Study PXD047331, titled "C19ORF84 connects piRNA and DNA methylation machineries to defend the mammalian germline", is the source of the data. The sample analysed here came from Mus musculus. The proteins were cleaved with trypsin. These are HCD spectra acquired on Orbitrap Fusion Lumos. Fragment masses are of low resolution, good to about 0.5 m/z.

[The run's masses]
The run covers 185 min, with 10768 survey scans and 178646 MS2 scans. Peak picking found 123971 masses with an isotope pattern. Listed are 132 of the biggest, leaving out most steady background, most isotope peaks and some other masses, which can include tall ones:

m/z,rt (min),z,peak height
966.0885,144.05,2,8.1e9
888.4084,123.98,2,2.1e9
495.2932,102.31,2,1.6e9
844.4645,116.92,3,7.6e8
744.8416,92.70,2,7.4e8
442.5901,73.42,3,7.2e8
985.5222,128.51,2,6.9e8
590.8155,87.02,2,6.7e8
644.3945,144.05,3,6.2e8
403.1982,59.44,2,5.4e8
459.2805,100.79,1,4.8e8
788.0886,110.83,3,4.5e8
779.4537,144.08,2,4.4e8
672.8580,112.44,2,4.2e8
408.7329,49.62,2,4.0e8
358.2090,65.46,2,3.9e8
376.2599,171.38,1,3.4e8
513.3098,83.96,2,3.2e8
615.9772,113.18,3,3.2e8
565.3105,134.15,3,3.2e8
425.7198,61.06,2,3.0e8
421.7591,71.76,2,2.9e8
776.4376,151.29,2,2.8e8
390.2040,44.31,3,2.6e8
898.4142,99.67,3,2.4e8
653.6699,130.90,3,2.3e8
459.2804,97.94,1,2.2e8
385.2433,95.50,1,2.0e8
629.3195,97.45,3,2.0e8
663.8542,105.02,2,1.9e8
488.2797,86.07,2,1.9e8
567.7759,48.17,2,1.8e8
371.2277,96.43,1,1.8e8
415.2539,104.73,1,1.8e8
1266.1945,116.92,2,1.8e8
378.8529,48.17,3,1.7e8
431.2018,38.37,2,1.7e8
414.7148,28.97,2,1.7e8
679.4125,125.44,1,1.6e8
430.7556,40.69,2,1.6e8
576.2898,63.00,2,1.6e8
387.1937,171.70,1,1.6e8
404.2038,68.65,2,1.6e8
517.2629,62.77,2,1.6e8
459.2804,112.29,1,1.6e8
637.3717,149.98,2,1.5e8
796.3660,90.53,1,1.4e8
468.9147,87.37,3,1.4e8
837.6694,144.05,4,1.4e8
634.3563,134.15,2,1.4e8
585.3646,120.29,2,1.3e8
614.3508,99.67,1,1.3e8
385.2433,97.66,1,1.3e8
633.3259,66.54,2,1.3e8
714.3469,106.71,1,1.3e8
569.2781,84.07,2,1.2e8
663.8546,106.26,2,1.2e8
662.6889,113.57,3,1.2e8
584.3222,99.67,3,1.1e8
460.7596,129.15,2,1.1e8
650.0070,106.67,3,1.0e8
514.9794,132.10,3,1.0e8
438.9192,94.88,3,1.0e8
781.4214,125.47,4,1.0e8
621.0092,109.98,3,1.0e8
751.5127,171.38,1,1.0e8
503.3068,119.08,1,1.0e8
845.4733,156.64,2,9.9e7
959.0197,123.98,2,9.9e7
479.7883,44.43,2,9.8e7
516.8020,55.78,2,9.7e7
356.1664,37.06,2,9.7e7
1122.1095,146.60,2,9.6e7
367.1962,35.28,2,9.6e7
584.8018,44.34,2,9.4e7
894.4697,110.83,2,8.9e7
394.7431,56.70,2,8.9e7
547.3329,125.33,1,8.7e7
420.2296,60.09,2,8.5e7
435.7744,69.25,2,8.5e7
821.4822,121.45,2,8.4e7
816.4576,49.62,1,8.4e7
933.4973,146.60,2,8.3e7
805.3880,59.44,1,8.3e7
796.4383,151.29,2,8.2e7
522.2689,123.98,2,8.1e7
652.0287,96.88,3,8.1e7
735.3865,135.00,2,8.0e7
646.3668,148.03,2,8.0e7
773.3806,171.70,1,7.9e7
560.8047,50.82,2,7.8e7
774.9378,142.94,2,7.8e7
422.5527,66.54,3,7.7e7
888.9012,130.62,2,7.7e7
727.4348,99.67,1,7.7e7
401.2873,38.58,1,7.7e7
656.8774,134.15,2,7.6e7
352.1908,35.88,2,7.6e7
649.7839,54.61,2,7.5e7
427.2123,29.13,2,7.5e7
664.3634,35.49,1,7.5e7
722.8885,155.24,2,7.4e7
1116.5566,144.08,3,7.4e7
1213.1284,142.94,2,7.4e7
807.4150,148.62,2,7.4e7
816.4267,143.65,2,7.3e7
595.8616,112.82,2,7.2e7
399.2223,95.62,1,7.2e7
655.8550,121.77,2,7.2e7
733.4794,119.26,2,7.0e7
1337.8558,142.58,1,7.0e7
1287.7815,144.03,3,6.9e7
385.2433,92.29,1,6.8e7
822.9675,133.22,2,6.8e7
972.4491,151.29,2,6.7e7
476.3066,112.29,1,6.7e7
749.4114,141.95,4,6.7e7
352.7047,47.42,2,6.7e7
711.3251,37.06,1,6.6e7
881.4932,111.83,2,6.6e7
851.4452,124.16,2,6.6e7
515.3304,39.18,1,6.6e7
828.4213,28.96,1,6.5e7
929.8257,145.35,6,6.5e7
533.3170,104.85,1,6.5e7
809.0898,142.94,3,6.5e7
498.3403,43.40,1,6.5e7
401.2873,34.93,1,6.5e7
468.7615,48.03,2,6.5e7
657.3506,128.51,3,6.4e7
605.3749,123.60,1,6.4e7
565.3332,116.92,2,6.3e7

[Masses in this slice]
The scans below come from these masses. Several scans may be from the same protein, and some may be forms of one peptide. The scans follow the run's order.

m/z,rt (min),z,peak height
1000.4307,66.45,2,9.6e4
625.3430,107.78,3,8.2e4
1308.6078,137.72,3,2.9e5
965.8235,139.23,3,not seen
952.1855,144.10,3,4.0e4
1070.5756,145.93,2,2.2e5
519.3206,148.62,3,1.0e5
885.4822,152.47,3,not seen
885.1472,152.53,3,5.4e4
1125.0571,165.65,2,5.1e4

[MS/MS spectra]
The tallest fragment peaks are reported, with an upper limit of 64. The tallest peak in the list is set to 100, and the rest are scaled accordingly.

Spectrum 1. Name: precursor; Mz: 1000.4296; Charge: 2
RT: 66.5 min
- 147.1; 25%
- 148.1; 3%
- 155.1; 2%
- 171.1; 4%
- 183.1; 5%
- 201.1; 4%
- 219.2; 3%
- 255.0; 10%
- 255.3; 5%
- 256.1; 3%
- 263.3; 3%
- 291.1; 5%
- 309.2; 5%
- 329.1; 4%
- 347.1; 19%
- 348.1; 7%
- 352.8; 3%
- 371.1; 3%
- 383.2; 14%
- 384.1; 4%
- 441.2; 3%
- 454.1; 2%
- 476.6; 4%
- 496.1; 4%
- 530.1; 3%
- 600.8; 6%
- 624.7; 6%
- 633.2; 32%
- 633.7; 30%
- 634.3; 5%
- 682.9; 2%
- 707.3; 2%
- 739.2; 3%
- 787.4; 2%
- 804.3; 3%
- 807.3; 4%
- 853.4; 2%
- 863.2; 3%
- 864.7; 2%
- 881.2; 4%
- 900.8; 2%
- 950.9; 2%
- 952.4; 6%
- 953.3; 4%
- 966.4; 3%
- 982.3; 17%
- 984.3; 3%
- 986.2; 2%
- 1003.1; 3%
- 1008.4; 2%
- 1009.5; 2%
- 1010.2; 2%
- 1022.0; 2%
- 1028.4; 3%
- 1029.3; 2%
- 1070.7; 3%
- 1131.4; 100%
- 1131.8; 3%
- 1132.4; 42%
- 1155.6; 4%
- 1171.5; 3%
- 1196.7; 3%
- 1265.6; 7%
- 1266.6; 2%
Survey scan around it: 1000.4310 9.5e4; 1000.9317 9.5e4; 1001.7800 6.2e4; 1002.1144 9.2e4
Putative IDs: none found

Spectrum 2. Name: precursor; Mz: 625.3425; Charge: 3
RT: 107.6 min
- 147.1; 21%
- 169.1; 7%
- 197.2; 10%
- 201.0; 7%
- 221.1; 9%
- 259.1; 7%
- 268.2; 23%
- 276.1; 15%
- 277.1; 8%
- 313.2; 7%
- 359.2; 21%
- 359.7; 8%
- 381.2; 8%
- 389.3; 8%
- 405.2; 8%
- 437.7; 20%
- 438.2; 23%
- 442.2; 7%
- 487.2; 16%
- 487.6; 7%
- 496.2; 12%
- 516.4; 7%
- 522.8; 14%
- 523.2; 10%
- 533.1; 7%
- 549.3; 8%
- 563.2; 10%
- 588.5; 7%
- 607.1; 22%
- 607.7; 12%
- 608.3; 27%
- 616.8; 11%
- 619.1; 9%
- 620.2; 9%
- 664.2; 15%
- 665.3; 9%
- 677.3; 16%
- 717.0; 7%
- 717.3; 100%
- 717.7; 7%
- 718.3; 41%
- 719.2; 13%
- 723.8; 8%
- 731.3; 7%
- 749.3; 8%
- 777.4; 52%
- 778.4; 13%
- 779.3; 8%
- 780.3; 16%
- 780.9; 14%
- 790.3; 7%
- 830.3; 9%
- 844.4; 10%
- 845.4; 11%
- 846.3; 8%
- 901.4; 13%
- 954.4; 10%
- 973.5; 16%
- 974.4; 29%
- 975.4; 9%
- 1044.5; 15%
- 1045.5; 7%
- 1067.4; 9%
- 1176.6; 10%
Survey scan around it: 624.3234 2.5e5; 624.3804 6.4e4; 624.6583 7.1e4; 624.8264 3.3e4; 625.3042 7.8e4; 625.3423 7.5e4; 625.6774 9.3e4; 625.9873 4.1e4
Putative IDs:
* SHSALPALPVAIPGSAETR (very high, 99%)
From: USP6 N-terminal-like protein (Usp6nl, Q80XC3)
Ions assigned:
259.1,y2-NH3
276.1,y2
359.2,y7 2+
389.3,b8 2+
405.2,y3
438.2,b9 2+
442.2,y9-H2O 2+
487.2,b10 2+
496.2,b5
522.8,b11 2+
549.3,y11 2+
563.2,y5
620.2,y6
664.2,b7
717.3,y7
777.4,b8
778.4,b8 13C
830.3,y8
901.4,y9
973.5,b10
1044.5,b11
1045.5,b11 13C

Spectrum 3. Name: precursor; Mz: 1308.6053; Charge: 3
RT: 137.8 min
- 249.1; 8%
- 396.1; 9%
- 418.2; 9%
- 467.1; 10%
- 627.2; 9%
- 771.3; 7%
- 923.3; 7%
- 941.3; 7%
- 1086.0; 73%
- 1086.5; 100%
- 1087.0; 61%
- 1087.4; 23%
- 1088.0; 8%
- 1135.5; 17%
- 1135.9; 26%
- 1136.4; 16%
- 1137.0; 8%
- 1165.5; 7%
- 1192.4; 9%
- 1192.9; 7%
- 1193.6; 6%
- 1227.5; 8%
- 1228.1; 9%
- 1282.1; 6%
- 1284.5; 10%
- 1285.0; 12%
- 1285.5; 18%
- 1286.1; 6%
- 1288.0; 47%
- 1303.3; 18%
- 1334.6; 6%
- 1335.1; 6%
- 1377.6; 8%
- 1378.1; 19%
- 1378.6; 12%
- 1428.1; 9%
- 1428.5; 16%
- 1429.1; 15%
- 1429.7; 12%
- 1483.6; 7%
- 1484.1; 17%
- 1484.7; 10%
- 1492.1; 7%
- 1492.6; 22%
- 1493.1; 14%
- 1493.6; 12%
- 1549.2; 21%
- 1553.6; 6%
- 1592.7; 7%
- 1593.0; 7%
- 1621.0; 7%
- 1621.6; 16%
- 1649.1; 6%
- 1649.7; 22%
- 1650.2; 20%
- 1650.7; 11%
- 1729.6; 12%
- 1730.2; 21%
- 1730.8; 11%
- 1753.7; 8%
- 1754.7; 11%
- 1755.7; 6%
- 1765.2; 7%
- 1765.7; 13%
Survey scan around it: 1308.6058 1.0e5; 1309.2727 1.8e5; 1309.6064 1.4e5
Putative IDs:
* TM[Oxidation]M[Oxidation]AC[Carbamidomethyl]GGSIQTSVNALVPDVLGHC[Carbamidomethyl]QVFEETQIGGER (very high, 99%)
From: T-complex protein 1 subunit eta (Cct7, P80313)
Ions assigned:
249.1,b2
396.1,b3
418.2,y4
467.1,b4
627.2,b5
771.3,b15 2+
923.3,b9-H2O
941.3,b9
1086.5,y19 2+
1135.9,y20 2+
1165.5,y10
1192.4,y21 2+
1227.5,y22 2+
1285.0,y23 2+
1334.6,y24 2+
1378.1,y25 2+
1428.5,y26 2+
1492.6,y27 2+
1549.2,y28 2+
1592.7,y29 2+
1621.0,y30 2+
1649.7,y31 2+
1729.6,y32 2+
1765.2,y33 2+

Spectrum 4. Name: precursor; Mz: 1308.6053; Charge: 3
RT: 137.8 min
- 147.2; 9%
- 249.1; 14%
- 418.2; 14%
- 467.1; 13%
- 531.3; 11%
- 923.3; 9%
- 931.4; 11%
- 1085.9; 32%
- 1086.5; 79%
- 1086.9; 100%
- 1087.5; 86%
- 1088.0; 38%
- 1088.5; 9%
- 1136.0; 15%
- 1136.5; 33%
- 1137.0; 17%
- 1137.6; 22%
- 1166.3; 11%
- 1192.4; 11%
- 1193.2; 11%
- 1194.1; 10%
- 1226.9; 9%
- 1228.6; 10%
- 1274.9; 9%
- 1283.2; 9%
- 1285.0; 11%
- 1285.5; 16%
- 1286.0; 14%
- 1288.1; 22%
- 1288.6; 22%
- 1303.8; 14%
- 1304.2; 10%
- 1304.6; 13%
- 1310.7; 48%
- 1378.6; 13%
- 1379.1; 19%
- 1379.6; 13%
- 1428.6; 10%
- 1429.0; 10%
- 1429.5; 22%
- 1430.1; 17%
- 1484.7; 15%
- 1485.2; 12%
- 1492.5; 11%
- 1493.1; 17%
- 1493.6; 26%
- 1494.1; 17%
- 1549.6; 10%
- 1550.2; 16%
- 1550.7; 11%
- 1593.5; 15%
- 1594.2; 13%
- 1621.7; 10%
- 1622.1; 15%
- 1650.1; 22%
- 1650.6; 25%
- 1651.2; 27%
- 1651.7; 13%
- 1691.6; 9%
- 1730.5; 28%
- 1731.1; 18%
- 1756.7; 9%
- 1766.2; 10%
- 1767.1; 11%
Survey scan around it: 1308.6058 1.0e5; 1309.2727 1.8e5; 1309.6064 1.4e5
Same precursor as scan 3 and at about the same time. Shared peaks include scan 3's b4, y4, y19 2+, y20 2+, y21 2+, y23 2+, y26 2+ and y27 2+.
Putative IDs:
* TM[Oxidation]M[Oxidation]AC[Carbamidomethyl]GGSIQTSVNALVPDVLGHC[Carbamidomethyl]QVFEETQIGGER (high, 90%)
From: T-complex protein 1 subunit eta (Cct7, P80313)
Ions assigned:
249.1,b2
418.2,y4
467.1,b4
531.3,y5
923.3,b9-H2O
1086.5,y19 2+
1136.0,y20 2+
1192.4,y21 2+
1285.0,y23 2+
1428.6,y26 2+
1492.5,y27 2+

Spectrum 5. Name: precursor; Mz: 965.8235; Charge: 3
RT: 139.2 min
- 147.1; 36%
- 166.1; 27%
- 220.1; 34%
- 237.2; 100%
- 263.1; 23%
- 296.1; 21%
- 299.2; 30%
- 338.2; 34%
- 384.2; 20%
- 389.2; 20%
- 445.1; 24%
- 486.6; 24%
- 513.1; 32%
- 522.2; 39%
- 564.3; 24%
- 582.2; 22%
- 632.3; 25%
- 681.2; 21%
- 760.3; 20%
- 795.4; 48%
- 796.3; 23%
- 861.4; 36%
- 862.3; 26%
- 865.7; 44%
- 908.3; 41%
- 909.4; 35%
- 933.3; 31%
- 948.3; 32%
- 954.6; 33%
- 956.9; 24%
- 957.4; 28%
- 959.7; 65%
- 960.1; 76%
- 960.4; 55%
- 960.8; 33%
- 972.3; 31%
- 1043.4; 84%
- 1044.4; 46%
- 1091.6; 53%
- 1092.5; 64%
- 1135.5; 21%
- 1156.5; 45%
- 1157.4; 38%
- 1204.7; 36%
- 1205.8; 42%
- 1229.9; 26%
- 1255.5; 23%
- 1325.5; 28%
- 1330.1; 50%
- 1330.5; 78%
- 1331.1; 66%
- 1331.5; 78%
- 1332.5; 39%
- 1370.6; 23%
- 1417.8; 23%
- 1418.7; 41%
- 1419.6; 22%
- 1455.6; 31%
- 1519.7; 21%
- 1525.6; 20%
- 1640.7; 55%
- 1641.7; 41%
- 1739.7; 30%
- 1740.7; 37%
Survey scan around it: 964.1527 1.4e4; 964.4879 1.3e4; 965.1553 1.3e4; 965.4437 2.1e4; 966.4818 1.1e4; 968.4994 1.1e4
Putative IDs:
* VHTVEDYQAIVDAEW[Trp->Kynurenin]NILYDKLEK (high, 90%)
From: T-complex protein 1 subunit eta (Cct7, P80313)
Ions assigned:
147.1,y1
237.2,b2
338.2,b3
389.2,y3
486.6,b8 2+
522.2,b9 2+
632.3,y5
681.2,b6
795.4,y6
796.3,y6 13C
908.3,y7
960.1,p-H2O 3+
972.3,b8
1043.4,b9
1044.4,b9 13C
1135.5,y9
1156.5,b10
1157.4,b10 13C
1229.9,y20 2+
1255.5,b11
1325.5,y10
1330.5,y22 2+
1370.6,b12
1525.6,y12
1640.7,y13
1641.7,y13 13C
1739.7,y14
1740.7,y14 13C

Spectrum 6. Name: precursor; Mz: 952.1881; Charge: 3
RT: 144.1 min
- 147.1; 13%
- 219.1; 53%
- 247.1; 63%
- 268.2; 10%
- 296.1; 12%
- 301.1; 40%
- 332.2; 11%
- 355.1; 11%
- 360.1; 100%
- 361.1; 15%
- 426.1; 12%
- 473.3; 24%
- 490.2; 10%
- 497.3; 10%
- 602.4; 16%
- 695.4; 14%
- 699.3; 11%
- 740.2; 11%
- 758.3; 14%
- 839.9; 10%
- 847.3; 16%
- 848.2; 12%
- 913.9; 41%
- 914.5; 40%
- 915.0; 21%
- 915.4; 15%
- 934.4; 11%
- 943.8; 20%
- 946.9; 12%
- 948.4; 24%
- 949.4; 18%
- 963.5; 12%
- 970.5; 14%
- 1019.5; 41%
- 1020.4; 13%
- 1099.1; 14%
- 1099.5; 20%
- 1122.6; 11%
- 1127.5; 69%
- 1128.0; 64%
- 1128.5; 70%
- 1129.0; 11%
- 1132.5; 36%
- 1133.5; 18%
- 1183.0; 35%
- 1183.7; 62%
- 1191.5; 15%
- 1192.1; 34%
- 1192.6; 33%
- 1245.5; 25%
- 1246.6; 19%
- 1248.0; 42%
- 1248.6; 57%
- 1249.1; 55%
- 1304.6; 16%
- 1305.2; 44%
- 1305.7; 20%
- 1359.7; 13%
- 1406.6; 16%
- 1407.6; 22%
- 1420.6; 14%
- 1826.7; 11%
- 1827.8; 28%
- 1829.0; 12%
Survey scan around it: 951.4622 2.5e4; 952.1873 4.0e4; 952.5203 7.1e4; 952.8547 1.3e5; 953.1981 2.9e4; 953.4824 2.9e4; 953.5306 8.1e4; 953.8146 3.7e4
Putative IDs:
* M[Oxidation]VLLQGGEALPFSHLILATGSTGPFPGK (high, 90%)
From: Ferroptosis suppressor protein 1 (Aifm2, Q8BUE4)
Ions assigned:
147.1,y1
219.1,a2
247.1,b2
301.1,y3
332.2,a3
360.1,b3
361.1,b3 13C
473.3,b4
602.4,y6
847.3,y9
913.9,y18 2+
948.4,y10
949.4,y10 13C
970.5,y19 2+
1019.5,y11
1020.4,y11 13C
1099.5,y22 2+
1128.0,y23 2+
1132.5,y12
1133.5,y12 13C
1192.1,y24 2+
1245.5,y13
1246.6,y13 13C
1248.6,y25 2+
1305.2,y26 2+
1359.7,b13

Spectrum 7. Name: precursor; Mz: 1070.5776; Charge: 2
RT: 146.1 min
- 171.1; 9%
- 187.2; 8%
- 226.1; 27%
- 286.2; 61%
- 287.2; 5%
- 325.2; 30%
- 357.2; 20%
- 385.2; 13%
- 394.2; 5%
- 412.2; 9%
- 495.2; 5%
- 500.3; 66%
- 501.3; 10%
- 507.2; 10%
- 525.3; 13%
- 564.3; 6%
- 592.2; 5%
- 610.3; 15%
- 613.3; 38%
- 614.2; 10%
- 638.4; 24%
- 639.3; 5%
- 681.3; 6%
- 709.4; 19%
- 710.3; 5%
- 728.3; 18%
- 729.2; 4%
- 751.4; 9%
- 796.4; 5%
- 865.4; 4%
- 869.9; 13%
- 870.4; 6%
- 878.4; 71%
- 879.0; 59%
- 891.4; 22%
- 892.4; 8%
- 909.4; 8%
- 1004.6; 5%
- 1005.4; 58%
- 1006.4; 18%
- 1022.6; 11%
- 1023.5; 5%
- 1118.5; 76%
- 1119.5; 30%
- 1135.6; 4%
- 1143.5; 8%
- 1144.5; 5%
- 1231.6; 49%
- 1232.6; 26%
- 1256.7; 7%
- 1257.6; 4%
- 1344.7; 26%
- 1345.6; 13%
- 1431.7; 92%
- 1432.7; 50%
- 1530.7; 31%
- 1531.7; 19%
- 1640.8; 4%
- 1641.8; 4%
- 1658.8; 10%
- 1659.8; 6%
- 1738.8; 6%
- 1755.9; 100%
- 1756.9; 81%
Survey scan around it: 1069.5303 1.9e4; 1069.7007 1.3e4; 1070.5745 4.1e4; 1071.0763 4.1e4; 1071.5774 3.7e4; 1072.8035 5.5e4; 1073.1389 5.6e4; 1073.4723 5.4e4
Putative IDs:
* GLDVPQVSLIINYDLPNNR (very high, 99%)
From: Eukaryotic initiation factor 4A-III (Eif4a3, Q91VC3)
Ions assigned:
171.1,b2
286.2,b3
357.2,a4
385.2,b4
500.3,y4
501.3,y4 13C
592.2,b6-H2O
610.3,b6
613.3,y5
614.2,y5 13C
681.3,a7
709.4,b7
728.3,y6
729.2,y6 13C
796.4,b8
878.4,y15 2+
891.4,y7
892.4,y7 13C
909.4,b9
1004.6,b10-H2O
1005.4,y8
1006.4,y8 13C
1022.6,b10
1023.5,b10 13C
1118.5,y9
1119.5,y9 13C
1135.6,b11
1231.6,y10
1344.7,y11
1345.6,y11 13C
1431.7,y12
1432.7,y12 13C
1530.7,y13
1531.7,y13 13C
1658.8,y14
1659.8,y14 13C
1738.8,y15-NH3
1755.9,y15
1756.9,y15 13C

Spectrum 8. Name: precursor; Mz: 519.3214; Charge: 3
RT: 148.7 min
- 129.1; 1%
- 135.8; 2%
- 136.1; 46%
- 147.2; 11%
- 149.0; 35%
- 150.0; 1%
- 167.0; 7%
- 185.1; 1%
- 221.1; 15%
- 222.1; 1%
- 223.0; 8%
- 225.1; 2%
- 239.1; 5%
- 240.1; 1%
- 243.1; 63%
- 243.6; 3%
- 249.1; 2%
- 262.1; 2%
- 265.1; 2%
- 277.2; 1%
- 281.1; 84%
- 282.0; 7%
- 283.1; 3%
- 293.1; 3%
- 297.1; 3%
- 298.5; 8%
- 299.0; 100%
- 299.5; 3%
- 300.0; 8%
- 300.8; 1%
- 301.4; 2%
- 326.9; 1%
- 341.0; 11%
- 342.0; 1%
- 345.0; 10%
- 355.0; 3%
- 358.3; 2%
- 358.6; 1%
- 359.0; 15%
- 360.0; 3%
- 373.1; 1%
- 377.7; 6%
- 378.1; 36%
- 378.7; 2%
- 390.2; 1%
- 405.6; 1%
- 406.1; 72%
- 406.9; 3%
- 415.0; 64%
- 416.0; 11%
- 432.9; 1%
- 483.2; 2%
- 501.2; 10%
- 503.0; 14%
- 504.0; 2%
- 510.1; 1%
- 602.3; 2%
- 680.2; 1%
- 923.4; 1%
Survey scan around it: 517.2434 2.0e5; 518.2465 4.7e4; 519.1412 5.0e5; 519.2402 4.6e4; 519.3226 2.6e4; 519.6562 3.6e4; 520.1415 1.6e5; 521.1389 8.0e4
Putative IDs:
* ANALLALSSLAVVVSK (low, 45%)
From: Focadhesin (Focad, A2AKG8), if the peptide is right
Ions assigned:
147.2,y1
167.0,y3 2+
239.1,b3-H2O
378.1,b8 2+

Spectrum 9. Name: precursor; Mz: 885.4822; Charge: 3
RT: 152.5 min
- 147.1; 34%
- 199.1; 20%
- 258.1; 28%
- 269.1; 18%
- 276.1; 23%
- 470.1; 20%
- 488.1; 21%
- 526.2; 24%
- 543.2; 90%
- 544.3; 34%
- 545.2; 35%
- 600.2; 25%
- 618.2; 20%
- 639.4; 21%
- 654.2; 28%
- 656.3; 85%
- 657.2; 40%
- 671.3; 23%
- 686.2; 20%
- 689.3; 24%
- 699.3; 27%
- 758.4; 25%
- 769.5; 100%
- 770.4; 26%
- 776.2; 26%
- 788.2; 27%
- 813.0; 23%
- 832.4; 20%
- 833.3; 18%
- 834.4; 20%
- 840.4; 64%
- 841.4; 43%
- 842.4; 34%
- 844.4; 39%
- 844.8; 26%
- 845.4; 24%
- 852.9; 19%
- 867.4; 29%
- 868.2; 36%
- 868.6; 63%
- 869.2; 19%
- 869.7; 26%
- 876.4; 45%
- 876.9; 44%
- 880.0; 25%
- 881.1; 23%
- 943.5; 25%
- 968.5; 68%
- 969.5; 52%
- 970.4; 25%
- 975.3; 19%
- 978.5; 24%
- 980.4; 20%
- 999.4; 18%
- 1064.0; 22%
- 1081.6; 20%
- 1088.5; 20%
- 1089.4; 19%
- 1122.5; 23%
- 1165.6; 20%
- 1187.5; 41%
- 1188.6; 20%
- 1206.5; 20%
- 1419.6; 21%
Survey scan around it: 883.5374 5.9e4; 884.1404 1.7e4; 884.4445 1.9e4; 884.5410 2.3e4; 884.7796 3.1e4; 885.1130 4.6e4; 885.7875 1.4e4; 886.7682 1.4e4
Putative IDs:
* TKEQIVEM[Oxidation]LVQEQLQAILPEAAR selected as M+1 (very high, 98%)
From: SCAN domain-containing protein 1 (Scand1, Q571L0)
Ions assigned:
470.1,b4-NH3
488.1,b8 2+
526.2,y5-NH3
543.2,y5
544.3,y5 13C
545.2,b9 2+
600.2,b5
656.3,y6
657.2,y6 13C
671.3,a6
699.3,b6
769.5,y7
770.4,y7 13C
834.4,b14-H2O 2+
840.4,y8
841.4,y8 13C
943.5,b16 2+
968.5,y9
969.5,y9 13C
975.3,b8
978.5,y17 2+
999.4,b17 2+
1081.6,y10
1088.5,b9
1187.5,b10
1188.6,b10 13C

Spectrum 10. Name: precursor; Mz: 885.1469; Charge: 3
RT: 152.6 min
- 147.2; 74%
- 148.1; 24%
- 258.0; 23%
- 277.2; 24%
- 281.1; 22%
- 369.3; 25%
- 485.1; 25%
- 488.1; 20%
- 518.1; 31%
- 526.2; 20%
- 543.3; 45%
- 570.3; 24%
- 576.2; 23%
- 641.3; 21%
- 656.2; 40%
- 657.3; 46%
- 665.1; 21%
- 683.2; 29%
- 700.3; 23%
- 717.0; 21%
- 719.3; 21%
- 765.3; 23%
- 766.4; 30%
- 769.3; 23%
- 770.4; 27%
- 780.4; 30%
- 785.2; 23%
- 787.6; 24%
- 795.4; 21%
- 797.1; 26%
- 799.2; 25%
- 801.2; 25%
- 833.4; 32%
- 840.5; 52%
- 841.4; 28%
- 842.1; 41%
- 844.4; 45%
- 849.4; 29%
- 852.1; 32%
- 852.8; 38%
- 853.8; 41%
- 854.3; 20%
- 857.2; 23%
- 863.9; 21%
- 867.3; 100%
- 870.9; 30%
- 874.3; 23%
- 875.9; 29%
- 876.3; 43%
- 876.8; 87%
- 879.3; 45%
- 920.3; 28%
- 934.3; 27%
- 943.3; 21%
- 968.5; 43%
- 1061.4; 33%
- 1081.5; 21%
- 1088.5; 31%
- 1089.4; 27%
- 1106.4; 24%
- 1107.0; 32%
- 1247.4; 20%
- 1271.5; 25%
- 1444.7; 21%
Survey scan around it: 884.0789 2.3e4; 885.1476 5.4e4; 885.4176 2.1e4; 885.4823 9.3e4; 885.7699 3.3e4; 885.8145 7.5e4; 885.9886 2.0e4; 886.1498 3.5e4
Putative IDs:
* TKEQIVEM[Oxidation]LVQEQLQAILPEAAR (high, 90%)
From: SCAN domain-containing protein 1 (Scand1, Q571L0)
Ions assigned:
488.1,b8 2+
526.2,y5-NH3
543.3,y5
656.2,y6
769.3,y7
840.5,y8
841.4,y8 13C
879.3,p-H2O 3+
943.3,b16 2+
968.5,y9
1081.5,y10
1088.5,b9
1089.4,b9 13C
1444.7,b12

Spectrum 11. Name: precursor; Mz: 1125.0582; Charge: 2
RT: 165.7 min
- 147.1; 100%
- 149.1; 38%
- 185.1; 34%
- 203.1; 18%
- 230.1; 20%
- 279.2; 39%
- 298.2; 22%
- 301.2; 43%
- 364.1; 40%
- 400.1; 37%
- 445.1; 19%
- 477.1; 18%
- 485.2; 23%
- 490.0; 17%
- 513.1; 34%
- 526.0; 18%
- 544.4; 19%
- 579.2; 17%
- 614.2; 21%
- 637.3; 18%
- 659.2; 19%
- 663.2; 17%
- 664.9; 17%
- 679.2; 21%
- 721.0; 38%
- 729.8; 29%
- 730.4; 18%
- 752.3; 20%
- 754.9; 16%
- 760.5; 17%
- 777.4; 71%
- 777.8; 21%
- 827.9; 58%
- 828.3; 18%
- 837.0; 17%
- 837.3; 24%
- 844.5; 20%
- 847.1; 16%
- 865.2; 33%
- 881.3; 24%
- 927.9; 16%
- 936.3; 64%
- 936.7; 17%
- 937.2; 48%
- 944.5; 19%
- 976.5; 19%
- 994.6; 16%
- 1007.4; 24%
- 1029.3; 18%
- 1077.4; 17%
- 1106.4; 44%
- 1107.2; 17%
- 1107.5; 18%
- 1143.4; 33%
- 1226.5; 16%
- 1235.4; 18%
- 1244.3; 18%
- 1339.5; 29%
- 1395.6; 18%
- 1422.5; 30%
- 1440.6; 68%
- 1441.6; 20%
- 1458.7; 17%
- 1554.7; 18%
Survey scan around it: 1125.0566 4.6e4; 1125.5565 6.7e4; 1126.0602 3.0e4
Putative IDs:
* FDTLC[Carbamidomethyl]DLYDTLTITQAVIF (very high, 99%)
From: Eukaryotic initiation factor 4A-III (Eif4a3, Q91VC3)
Ions assigned:
279.2,y2
364.1,b3
477.1,b4
637.3,b5
752.3,b6
837.3,a7
847.1,b7-H2O
865.2,b7
1106.4,y10
1107.2,y10 13C
1143.4,b9
1226.5,b10-H2O
1244.3,b10
1339.5,b11-H2O
1440.6,b12-H2O
1441.6,b12-H2O 13C
1458.7,b12

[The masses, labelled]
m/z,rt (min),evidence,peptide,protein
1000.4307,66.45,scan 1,not assigned,-
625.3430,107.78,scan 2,SHSALPALPVAIPGSAETR,Usp6nl
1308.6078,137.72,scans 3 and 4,TM[Oxidation]M[Oxidation]AC[Carbamidomethyl]GGSIQTSVNALVPDVLGHC[Carbamidomethyl]QVFEETQIGGER,Cct7
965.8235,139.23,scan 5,VHTVEDYQAIVDAEW[Trp->Kynurenin]NILYDKLEK,Cct7
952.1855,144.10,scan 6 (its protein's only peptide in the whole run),M[Oxidation]VLLQGGEALPFSHLILATGSTGPFPGK,Aifm2 (rests on one peptide)
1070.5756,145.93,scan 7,GLDVPQVSLIINYDLPNNR,Eif4a3
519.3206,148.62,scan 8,ANALLALSSLAVVVSK (only a guess),"Focad, if the peptide is right"
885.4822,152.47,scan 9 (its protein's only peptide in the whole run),TKEQIVEM[Oxidation]LVQEQLQAILPEAAR selected as M+1,Scand1 (rests on one peptide)
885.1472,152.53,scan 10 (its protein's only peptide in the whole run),TKEQIVEM[Oxidation]LVQEQLQAILPEAAR,Scand1 (rests on one peptide)
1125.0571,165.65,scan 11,FDTLC[Carbamidomethyl]DLYDTLTITQAVIF,Eif4a3

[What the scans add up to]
- Scans 3, 4 and 5: 2 peptides of T-complex protein 1 subunit eta (Cct7, P80313). These scans cover residues 257-280 and 322-357 of its 544 residues.
- Scans 7 and 11: 2 peptides of Eukaryotic initiation factor 4A-III (Eif4a3, Q91VC3). These scans cover residues 265-283 and 340-358 of its 411 residues.